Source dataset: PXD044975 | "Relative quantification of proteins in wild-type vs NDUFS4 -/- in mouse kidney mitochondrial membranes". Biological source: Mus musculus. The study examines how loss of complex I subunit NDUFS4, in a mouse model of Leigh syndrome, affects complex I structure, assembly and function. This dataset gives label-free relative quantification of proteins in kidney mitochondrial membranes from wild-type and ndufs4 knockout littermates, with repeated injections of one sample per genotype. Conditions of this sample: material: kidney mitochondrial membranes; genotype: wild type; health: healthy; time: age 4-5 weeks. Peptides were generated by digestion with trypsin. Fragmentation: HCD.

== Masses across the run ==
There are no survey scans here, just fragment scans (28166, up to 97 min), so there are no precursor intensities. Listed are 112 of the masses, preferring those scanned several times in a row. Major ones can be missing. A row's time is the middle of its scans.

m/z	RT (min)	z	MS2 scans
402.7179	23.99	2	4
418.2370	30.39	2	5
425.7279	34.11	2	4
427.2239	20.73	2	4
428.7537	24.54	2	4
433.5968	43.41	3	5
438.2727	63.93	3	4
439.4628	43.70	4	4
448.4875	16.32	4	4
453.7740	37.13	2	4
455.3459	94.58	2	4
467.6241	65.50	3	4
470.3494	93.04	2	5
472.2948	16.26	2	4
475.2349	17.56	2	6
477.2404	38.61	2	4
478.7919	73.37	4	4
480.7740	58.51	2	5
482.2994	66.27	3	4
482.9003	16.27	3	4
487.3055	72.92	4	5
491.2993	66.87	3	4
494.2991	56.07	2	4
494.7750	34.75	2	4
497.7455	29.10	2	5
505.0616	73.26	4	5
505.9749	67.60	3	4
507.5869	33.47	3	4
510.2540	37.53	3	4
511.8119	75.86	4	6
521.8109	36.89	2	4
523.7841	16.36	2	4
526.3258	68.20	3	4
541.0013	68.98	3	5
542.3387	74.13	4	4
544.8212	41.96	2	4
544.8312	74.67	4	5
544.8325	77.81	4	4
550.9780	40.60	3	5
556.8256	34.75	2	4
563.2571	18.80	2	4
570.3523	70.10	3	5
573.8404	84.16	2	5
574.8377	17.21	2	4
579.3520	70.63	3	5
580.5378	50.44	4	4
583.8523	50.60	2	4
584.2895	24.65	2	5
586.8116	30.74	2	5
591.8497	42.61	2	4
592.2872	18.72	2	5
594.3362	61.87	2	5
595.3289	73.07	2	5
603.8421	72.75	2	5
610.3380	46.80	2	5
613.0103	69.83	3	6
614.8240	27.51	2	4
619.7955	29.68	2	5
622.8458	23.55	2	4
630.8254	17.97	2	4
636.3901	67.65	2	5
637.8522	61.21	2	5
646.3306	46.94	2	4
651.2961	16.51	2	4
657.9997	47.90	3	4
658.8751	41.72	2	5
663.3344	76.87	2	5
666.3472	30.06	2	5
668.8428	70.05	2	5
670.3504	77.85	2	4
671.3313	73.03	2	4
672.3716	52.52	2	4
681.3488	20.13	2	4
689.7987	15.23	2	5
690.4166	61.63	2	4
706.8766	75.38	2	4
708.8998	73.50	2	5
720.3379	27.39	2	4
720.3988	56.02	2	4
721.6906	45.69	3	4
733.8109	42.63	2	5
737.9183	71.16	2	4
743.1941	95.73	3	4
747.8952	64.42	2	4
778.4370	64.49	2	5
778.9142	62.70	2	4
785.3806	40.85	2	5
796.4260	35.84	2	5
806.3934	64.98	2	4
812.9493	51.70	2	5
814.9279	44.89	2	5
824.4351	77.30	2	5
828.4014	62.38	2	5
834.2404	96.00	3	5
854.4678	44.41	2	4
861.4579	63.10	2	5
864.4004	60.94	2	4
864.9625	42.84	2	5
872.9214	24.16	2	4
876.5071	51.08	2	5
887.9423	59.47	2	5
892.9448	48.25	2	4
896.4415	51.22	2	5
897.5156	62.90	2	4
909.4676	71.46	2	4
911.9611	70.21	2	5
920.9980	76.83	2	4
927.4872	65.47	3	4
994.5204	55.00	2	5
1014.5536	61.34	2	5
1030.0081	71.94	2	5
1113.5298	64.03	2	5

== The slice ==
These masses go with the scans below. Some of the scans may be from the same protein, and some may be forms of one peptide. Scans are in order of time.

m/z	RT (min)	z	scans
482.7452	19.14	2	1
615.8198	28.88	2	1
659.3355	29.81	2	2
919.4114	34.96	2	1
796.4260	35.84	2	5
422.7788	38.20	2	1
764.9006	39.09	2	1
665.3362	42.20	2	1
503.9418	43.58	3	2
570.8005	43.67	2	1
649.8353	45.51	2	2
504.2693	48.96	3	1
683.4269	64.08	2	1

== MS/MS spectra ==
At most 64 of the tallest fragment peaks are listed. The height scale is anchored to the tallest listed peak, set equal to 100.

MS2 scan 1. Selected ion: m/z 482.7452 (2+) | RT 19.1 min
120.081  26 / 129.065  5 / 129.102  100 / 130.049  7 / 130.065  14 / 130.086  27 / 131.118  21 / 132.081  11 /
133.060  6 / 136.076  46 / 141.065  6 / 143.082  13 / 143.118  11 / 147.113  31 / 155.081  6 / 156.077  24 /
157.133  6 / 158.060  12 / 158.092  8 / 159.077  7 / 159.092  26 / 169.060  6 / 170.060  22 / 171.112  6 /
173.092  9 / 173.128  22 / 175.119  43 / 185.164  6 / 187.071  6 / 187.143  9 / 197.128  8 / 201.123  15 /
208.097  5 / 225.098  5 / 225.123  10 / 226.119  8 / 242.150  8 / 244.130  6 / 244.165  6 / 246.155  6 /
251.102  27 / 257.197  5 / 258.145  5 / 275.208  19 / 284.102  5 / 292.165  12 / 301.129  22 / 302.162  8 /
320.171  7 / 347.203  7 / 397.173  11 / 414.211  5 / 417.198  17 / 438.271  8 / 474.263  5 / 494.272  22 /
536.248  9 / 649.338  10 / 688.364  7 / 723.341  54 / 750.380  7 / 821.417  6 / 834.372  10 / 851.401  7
Annotation:
- 175.119: y1+ +R
- 246.155: y2+ +A
- 347.203: y3+ +T
- 494.272: y4+ +F
- 723.341: y7+ +GGD
- 851.401: y8+ +Q
- 242.150: b2+ +IQ
- 158.092: y1-NH3+
- 834.372: y8-NH3+
- 417.198: y8-H2O++
- 225.123: b2-NH3+
- 120.081: imm(F)
Possible peptides:
#1 IQGGDFTAR [near certain]

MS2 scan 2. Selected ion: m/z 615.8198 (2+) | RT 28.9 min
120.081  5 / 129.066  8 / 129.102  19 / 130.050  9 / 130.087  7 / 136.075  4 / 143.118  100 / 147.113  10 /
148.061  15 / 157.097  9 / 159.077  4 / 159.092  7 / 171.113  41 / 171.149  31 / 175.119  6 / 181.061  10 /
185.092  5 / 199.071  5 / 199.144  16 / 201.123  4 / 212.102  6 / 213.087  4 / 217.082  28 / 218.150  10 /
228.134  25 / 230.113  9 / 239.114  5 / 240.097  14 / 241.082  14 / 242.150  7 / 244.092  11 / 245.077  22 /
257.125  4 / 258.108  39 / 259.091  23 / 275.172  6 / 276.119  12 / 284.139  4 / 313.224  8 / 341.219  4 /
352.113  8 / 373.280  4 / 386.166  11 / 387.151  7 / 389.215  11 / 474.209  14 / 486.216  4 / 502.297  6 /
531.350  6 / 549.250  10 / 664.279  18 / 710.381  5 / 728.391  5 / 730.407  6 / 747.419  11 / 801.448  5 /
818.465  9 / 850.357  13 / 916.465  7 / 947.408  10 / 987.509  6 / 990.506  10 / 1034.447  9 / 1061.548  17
Annotation:
- 148.061: y1+ +E
- 276.119: y2+ +Q
- 171.113: b2+ +AV
- 228.134: b3+ +G
- 341.219: b4+ +I
- 728.391: b8+
- 130.050: y1-H2O+
- 258.108: y2-H2O+
- 259.091: y2-NH3+
- 386.166: y3-H2O+
- 387.151: y3-NH3+
- 486.216: y4-NH3+
- 710.381: b8-H2O+
- 143.118: a2+
- 313.224: a4+
Possible peptides:
#1 AVGIGTTQVQQE [near certain]

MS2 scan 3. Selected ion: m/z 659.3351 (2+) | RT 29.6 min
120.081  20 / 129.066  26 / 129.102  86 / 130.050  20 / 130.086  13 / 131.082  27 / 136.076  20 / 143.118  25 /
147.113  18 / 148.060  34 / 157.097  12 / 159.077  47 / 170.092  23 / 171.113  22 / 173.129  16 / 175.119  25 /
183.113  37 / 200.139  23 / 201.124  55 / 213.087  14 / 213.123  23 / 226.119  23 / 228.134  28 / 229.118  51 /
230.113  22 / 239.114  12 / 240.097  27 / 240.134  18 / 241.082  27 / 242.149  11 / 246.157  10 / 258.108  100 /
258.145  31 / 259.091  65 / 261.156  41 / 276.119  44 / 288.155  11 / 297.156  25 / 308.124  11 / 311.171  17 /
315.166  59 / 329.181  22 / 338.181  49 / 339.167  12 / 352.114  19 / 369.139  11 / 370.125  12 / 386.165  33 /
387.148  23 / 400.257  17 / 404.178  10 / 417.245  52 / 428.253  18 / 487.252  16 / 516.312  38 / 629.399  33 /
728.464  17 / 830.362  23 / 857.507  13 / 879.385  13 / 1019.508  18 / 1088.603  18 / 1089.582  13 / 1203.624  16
Relative to scan 2, the neutral mass is about 87.03 Da heavier. The peaks in common include that scan's y1+ and y2+. Moved by the same mass: scan 2's b2+ to 258.145 (b3+ here), b3+ to 315.166 (b4+ here), b4+ to 428.253 (b5+ here).
Annotation:
- 148.060: y1+ +E
- 276.119: y2+ +Q
- 404.178: y3+ +Q
- 159.077: b2+ +SA
- 258.145: b3+ +V
- 315.166: b4+ +G
- 428.253: b5+ +I
- 130.050: y1-H2O+
- 258.108: y2-H2O+
- 259.091: y2-NH3+
- 386.165: y3-H2O+
- 387.148: y3-NH3+
- 240.134: b3-H2O+
- 297.156: b4-H2O+
- 131.082: a2+
- 400.257: a5+
- 228.134: internal-AVG
- 311.171: internal-TQV-H2O
- 329.181: internal-TQV
Possible peptides:
#1 SAVGIGTTQVQQE [near certain]

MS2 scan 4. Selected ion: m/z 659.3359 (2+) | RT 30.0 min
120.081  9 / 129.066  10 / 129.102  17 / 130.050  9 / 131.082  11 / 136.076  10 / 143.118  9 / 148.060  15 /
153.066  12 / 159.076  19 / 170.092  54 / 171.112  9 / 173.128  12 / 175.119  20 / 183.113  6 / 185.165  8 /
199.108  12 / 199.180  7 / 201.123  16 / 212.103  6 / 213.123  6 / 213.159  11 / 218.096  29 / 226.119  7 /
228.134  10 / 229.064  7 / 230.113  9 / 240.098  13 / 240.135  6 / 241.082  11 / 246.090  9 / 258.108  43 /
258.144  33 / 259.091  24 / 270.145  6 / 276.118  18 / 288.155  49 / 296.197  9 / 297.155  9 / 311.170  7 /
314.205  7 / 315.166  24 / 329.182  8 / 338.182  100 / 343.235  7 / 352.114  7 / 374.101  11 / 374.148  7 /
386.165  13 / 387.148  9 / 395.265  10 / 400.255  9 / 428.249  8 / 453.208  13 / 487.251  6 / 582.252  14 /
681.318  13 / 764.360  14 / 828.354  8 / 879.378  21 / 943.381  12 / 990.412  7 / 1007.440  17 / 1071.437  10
The same precursor as scan 3 and at about the same time. The peaks in common include scan 3's b2+, b3+, b4+, b5+, y1+ and y2+.
Annotation:
- 148.060: y1+ +E
- 276.118: y2+ +Q
- 159.076: b2+ +SA
- 258.144: b3+ +V
- 315.166: b4+ +G
- 428.249: b5+ +I
- 130.050: y1-H2O+
- 258.108: y2-H2O+
- 259.091: y2-NH3+
- 386.165: y3-H2O+
- 387.148: y3-NH3+
- 240.135: b3-H2O+
- 297.155: b4-H2O+
- 131.082: a2+
- 400.255: a5+
- 228.134: internal-AVG
- 311.170: internal-TQV-H2O
- 329.182: internal-TQV
Possible peptides:
#1 SAVGIGTTQVQQE [near certain]

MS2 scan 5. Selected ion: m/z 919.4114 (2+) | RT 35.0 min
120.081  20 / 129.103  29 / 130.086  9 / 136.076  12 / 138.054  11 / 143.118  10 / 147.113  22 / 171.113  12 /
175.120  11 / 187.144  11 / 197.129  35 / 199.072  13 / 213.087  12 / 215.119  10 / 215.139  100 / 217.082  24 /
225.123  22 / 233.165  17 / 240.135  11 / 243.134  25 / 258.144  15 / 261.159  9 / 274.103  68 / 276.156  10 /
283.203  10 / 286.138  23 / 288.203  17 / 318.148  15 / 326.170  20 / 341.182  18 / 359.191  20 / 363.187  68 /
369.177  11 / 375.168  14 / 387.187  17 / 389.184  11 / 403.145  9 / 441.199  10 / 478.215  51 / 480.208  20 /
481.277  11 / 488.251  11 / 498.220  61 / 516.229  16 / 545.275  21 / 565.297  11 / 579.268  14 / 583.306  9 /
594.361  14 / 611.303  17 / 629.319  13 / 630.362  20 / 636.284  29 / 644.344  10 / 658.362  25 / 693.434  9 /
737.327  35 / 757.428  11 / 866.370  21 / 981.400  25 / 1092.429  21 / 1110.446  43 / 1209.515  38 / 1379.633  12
Annotation:
- 147.113: y1+ +K
- 276.156: y2+ +E
- 363.187: y3+ +S
- 478.215: y4+ +N[+0.9840]
- 579.268: y5+ +T
- 636.284: y6+ +G
- 737.327: y7+ +T
- 866.370: y8+ +E
- 981.400: y9+ +D
- 1110.446: y10+ +E
- 1209.515: y11+ +V
- 1379.633: y13+ +GL
- 243.134: b2+ +EL
- 516.229: b5+ +TDG
- 629.319: b6+ +L
- 129.103: y1-H2O+
- 130.086: y1-NH3+
- 258.144: y2-H2O+
- 1092.429: y10-H2O+
- 225.123: b2-H2O+
- 326.170: b3-H2O+
- 441.199: b4-H2O+
- 498.220: b5-H2O+
- 611.303: b6-H2O+
- 215.139: a2+
- 143.118: internal-GL-CO
- 171.113: internal-GL
- 199.072: internal-TD-H2O
- 217.082: internal-TD
- 274.103: internal-TDG
- 286.138: internal-DGL
- 387.187: internal-LTDG
- 403.145: internal-DETG
Possible peptides:
#1 ELTDGLVEDETGTN[+0.9840]SEK [near certain]

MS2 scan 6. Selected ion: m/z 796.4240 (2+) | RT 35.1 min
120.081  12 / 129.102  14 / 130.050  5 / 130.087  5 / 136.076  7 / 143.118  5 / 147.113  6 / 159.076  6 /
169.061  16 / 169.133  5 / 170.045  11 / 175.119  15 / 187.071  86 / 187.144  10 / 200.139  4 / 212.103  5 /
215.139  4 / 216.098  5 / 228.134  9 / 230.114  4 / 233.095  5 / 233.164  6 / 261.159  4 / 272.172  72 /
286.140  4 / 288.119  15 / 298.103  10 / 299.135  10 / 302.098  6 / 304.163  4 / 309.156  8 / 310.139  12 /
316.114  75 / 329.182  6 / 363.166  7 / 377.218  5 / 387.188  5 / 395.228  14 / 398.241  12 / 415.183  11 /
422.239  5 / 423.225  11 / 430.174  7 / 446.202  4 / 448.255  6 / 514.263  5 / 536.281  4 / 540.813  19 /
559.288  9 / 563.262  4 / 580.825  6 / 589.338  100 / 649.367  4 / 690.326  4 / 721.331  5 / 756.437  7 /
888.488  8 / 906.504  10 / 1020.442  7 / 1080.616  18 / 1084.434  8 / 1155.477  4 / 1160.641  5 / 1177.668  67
Annotation:
- 175.119: y1+ +R
- 272.172: y2+ +P
- 756.437: y6+
- 1080.616: y9+ +PNI
- 540.813: y9++
- 1177.668: y10+ +P
- 589.338: y10++
- 130.050: b1+ +[+42.0106]-S
- 187.071: b2+ +G
- 316.114: b3+ +E
- 415.183: b4+ +V
- 1160.641: y10-NH3+
- 580.825: y10-NH3++
- 169.061: b2-H2O+
- 298.103: b3-H2O+
- 159.076: a2+
- 288.119: a3+
- 387.188: a4+
- 200.139: internal-NI-CO
- 212.103: internal-PN
- 228.134: internal-NI
- 286.140: internal-GEV
- 309.156: internal-PPN
- 422.239: internal-PPNI
- 423.225: internal-EVPP
- 536.281: internal-PPNIN
- 649.367: internal-PPNINI
Possible peptides:
#1 [+42.0106]-SGEVPPNINIKEPR [near certain]

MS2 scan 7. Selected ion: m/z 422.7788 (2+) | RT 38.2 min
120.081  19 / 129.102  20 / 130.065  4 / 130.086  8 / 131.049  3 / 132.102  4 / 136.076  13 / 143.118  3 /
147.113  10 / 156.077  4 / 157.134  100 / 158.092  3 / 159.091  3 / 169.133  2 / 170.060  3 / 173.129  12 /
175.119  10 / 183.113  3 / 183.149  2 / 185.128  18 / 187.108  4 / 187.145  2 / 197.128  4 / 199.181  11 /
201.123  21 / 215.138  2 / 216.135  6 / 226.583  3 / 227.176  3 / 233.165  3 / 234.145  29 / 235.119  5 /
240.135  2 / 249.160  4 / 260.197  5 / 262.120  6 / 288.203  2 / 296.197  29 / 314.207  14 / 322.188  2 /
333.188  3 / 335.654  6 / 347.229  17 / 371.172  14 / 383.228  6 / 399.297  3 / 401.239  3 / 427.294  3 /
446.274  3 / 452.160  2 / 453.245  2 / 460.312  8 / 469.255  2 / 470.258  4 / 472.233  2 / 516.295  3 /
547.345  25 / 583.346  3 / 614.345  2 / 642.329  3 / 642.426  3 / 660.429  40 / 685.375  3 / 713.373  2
Annotation:
- 147.113: y1+ +K
- 234.145: y2+ +S
- 347.229: y3+ +L
- 460.312: y4+ +L
- 547.345: y5+ +S
- 660.429: y6+ +I
- 185.128: b2+ +AI
- 129.102: y1-H2O+
- 130.086: y1-NH3+
- 216.135: y2-H2O+
- 157.134: a2+
- 173.129: internal-IS-CO
- 183.113: internal-IS-H2O
- 199.181: internal-II-CO
- 201.123: internal-IS
- 227.176: internal-II
- 296.197: internal-IIS-H2O
- 314.207: internal-IIS
- 401.239: internal-SLLS
- 427.294: internal-IISL
Possible peptides:
#1 AIISLLSK [near certain]

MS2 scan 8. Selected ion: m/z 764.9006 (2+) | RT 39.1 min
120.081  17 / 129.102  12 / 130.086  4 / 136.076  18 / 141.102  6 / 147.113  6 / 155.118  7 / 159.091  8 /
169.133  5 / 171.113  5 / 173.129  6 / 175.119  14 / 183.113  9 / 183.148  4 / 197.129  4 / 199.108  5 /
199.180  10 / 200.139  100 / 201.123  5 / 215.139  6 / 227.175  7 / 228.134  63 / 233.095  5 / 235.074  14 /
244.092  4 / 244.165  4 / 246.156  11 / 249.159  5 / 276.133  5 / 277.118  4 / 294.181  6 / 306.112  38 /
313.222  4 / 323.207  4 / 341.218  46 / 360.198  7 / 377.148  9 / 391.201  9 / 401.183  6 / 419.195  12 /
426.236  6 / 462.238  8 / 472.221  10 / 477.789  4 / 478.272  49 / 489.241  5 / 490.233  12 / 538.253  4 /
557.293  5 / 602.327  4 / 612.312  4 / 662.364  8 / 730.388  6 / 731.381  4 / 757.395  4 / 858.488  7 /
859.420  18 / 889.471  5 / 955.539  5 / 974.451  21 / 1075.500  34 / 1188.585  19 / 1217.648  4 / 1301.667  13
Annotation:
- 175.119: y1+ +R
- 246.156: y2+ +A
- 360.198: y3+ +N
- 489.241: y4+ +E
- 602.327: y5+ +L
- 730.388: y6+ +Q
- 859.420: y7+ +E
- 974.451: y8+ +N[+0.9840]
- 1075.500: y9+ +T
- 538.253: y9++
- 1188.585: y10+ +L
- 1301.667: y11+ +L
- 228.134: b2+ +NI
- 341.218: b3+ +L
- 323.207: b3-H2O+
- 200.139: a2+
- 313.222: a3+
- 197.129: internal-LT-H2O
- 199.180: internal-IL-CO
- 215.139: internal-LT
- 227.175: internal-IL
- 244.092: internal-EN
Possible peptides:
#1 NILLTN[+0.9840]EQLENAR [near certain]

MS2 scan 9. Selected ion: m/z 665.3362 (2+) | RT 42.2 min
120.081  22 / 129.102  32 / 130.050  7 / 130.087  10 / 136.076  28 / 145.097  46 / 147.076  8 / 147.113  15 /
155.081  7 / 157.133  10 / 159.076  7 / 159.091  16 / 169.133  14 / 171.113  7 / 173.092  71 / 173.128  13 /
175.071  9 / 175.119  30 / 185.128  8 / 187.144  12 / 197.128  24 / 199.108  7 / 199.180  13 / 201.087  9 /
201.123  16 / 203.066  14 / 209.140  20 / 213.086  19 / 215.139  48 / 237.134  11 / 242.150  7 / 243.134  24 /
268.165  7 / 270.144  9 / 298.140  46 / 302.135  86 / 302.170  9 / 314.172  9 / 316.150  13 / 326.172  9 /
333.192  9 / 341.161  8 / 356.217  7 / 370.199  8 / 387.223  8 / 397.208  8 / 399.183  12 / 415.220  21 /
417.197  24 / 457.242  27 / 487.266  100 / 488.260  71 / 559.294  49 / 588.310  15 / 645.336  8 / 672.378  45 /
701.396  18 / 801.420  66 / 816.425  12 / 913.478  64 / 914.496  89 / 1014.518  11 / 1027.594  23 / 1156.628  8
Annotation:
- 147.113: y1+ +K
- 333.192: y2+ +W
- 487.266: y4+ +PG
- 588.310: y5+ +T
- 701.396: y6+ +I
- 816.425: y7+ +D
- 913.478: y8+ +P
- 457.242: y8++
- 1014.518: y9+ +T
- 203.066: b2+ +DS
- 316.150: b3+ +I
- 417.197: b4+ +T
- 129.102: y1-H2O+
- 130.087: y1-NH3+
- 298.140: b3-H2O+
- 399.183: b4-H2O+
- 175.071: a2+
- 302.170: internal-SIT
- 326.172: internal-PDI
- 341.161: internal-PGW
- 159.091: imm(W)
Possible peptides:
#1 DSITPDITPGWK [near certain]

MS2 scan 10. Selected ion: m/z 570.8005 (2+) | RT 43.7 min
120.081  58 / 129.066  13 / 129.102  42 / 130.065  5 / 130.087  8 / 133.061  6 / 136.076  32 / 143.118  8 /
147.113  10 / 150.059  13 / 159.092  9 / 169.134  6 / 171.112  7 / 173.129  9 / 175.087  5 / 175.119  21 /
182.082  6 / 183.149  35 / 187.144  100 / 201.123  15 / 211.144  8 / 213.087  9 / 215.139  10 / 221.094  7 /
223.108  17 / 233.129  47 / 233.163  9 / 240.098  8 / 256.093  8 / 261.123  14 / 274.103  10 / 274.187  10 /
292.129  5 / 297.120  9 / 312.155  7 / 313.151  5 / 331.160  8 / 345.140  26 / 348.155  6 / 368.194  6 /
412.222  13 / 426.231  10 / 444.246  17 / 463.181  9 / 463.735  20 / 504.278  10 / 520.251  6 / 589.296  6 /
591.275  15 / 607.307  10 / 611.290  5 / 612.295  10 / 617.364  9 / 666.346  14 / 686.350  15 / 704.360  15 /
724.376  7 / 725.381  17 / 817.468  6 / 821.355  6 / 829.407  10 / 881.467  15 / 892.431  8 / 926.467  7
Annotation:
- 223.108: y2+ +FG
- 666.346: y6+
- 829.407: y7+ +Y
- 926.467: y8+ +P
- 463.735: y8++
- 215.139: b2+ +TI
- 187.144: a2+
- 313.151: internal-SDK-H2O
- 331.160: internal-SDK
- 348.155: internal-PYS
- 444.246: internal-SDKL
- 463.181: internal-PYSD
- 504.278: internal-DKLF
- 591.275: internal-PYSDK
- 704.360: internal-PYSDKL
- 120.081: imm(F)
- 136.076: imm(Y)
Possible peptides:
#1 TIPYSDKLFG [toss-up]

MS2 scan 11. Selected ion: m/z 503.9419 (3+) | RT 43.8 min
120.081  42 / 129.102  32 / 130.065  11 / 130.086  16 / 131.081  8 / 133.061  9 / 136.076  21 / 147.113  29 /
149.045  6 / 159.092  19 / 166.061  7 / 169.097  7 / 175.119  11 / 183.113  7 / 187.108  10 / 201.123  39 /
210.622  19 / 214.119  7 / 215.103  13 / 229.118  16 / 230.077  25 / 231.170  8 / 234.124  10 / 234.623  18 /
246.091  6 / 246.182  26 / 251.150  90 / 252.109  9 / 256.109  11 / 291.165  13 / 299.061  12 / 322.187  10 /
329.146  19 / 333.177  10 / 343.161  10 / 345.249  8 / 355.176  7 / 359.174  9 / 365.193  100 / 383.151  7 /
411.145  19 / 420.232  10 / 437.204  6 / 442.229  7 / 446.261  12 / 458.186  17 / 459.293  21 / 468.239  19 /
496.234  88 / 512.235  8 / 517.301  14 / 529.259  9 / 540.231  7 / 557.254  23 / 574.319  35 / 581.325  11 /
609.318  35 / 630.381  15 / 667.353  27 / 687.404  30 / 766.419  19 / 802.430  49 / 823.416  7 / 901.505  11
Annotation:
- 147.113: y1+ +K
- 246.182: y2+ +V
- 345.249: y3+ +V
- 459.293: y4+ +N
- 574.319: y5+ +D
- 687.404: y6+ +L
- 802.430: y7+ +D
- 901.505: y8+ +V
- 251.150: b2+ +LH
- 365.193: b3+ +N
- 496.234: b4+ +M
- 609.318: b5+ +I
- 823.416: b7+ +VD
- 129.102: y1-H2O+
- 130.086: y1-NH3+
- 468.239: a4+
- 581.325: a5+
- 187.108: internal-VD-CO
- 201.123: internal-DL-CO
- 214.119: internal-NV
- 215.103: internal-VD
- 229.118: internal-DL
- 230.077: internal-DN
- 246.091: internal-NM
- 252.109: internal-HN
- 329.146: internal-DNV
- 343.161: internal-LDN
- 359.174: internal-NMI
- 383.151: internal-HNM
- 442.229: internal-LDNV
- 458.186: internal-DLDN
Possible peptides:
#1 LHNMIVDLDNVVK [near certain]

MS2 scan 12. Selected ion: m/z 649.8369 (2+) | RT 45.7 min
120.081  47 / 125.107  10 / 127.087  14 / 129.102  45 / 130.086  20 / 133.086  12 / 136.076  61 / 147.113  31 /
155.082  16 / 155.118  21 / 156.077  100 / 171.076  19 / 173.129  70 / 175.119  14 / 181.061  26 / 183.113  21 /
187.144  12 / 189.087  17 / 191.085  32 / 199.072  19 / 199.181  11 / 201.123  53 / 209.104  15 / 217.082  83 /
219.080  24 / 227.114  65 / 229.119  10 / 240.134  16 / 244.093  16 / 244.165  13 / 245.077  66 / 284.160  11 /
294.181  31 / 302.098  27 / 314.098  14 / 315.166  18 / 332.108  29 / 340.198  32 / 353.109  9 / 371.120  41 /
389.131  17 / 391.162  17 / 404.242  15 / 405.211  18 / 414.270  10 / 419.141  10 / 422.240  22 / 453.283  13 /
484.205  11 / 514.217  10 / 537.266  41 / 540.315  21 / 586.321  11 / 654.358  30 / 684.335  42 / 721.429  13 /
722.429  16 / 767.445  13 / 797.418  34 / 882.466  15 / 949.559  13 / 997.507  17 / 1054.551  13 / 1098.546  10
Annotation:
- 156.077: y1+ +H
- 227.114: y2+ +A
- 340.198: y3+ +I
- 453.283: y4+ +L
- 540.315: y5+ +S
- 654.358: y6+ +N
- 767.445: y7+ +L
- 882.466: y8+ +D
- 997.507: y9+ +D
- 1098.546: y10+ +T
- 201.123: b2+ +LS
- 209.104: y2-H2O+
- 183.113: b2-H2O+
- 284.160: b3-H2O+
- 514.217: b5-H2O+
- 1054.551: b10-H2O+
- 173.129: a2+
- 314.098: internal-TDD-H2O
- 315.166: internal-LNS
- 332.108: internal-TDD
- 419.141: internal-STDD
Possible peptides:
#1 LSTDDLNSLIAH [very likely]

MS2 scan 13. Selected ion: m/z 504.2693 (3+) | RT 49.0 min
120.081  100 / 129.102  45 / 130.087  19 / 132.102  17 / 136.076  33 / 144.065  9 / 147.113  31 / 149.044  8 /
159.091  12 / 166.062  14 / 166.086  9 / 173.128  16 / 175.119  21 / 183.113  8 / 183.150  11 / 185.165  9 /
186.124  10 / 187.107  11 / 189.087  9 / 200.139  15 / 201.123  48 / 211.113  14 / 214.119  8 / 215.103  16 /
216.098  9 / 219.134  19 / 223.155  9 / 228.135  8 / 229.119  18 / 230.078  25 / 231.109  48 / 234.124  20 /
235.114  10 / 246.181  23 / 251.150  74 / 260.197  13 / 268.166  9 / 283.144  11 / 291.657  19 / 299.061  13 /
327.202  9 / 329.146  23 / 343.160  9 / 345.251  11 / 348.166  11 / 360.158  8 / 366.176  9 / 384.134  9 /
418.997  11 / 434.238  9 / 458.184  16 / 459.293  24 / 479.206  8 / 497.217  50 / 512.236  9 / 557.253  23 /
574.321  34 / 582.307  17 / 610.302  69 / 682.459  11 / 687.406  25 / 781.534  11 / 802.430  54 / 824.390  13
Compared with scan 11, this peptide measures about 0.98 Da heavier. Shared peaks include that scan's b2+, y1+, y2+, y3+, y4+, y5+, y6+ and y7+. Shifted by that mass: scan 11's b3+ to 366.176, b4+ to 497.217, b5+ to 610.302, b7+ to 824.390.
Annotation:
- 147.113: y1+ +K
- 246.181: y2+ +V
- 345.251: y3+ +V
- 173.128: y3++
- 459.293: y4+ +N
- 574.321: y5+ +D
- 687.406: y6+ +L
- 802.430: y7+ +D
- 251.150: b2+ +LH
- 366.176: b3+ +N[+0.9840]
- 497.217: b4+ +M
- 610.302: b5+ +I
- 824.390: b7+ +VD
- 129.102: y1-H2O+
- 130.087: y1-NH3+
- 348.166: b3-H2O+
- 479.206: b4-H2O+
- 223.155: a2+
- 582.307: a5+
- 329.146: internal-DNV
- 343.160: internal-LDN
- 360.158: internal-N[+0.9840]MI
- 384.134: internal-HN[+0.9840]M
Possible peptides:
#1 LHN[+0.9840]MIVDLDNVVK [near certain]

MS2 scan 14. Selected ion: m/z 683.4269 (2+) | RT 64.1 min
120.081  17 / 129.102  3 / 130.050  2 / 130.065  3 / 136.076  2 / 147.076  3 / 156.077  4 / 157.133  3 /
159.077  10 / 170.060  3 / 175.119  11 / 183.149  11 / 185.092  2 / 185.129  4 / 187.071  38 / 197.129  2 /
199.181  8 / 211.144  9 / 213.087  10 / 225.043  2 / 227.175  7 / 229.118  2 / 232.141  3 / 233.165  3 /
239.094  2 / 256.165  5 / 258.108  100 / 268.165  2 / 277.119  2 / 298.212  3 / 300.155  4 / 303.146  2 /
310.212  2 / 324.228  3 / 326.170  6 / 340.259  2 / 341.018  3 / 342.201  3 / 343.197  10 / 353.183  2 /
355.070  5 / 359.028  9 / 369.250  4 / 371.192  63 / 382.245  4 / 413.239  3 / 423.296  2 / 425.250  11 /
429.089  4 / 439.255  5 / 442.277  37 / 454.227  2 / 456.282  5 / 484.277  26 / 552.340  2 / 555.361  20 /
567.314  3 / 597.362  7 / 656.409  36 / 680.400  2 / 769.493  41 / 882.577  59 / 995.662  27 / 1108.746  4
Annotation:
- 175.119: y1+ +R
- 232.141: y2+ +G
- 442.277: y4+ +PI
- 555.361: y5+ +L
- 656.409: y6+ +T
- 769.493: y7+ +L
- 882.577: y8+ +I
- 995.662: y9+ +I
- 1108.746: y10+ +L
- 187.071: b2+ +DA
- 258.108: b3+ +A
- 371.192: b4+ +L
- 484.277: b5+ +I
- 597.362: b6+ +I
- 425.250: y4-NH3+
- 353.183: b4-H2O+
- 159.077: a2+
- 343.197: a4+
- 456.282: a5+
- 157.133: internal-AL-CO
- 183.149: internal-LP-CO
- 185.129: internal-AL
- 199.181: internal-LI-CO
- 211.144: internal-LP
- 227.175: internal-LI
- 256.165: internal-AAL
- 268.165: internal-PIG
- 298.212: internal-ALI
- 324.228: internal-LPI
- 340.259: internal-LII
- 369.250: internal-AALI
Possible peptides:
#1 DAALIILTLPIGR [near certain]

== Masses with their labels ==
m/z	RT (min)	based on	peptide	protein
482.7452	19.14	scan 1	IQGGDFTAR	Ppic
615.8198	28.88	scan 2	AVGIGTTQVQQE	Immt
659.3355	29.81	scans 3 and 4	SAVGIGTTQVQQE	Immt
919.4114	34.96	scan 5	ELTDGLVEDETGTN[+0.9840]SEK	Slc12a3
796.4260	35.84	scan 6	[+42.0106]-SGEVPPNINIKEPR	Sfxn1
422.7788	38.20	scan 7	AIISLLSK	Slc12a3
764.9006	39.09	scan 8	NILLTN[+0.9840]EQLENAR	Sfxn1
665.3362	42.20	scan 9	DSITPDITPGWK	Immt
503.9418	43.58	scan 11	LHNMIVDLDNVVK	Immt
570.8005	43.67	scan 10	TIPYSDKLFG (uncertain)	Immt, if the peptide is right
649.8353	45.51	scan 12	LSTDDLNSLIAH	Immt
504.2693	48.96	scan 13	LHN[+0.9840]MIVDLDNVVK	Immt
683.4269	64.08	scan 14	DAALIILTLPIGR	Slc12a3

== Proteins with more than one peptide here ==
- Scans 2, 3, 4, 9, 11, 12 and 13: 5 peptides of MICOS complex subunit Mic60 (Immt, Q8CAQ8). These scans cover residues 330-342, 373-384, 395-406 and 745-757 of its 757 residues. Scan 10 may belong here too.
- Scans 5, 7 and 14: 3 peptides of Solute carrier family 12 member 3 (Slc12a3, P59158). These scans cover residues 110-126, 859-866 and 950-962 of its 1002 residues.
- Scans 6 and 8: 2 peptides of Sideroflexin-1 (Sfxn1, Q99JR1). These scans cover residues 2-15 and 36-48 of its 322 residues.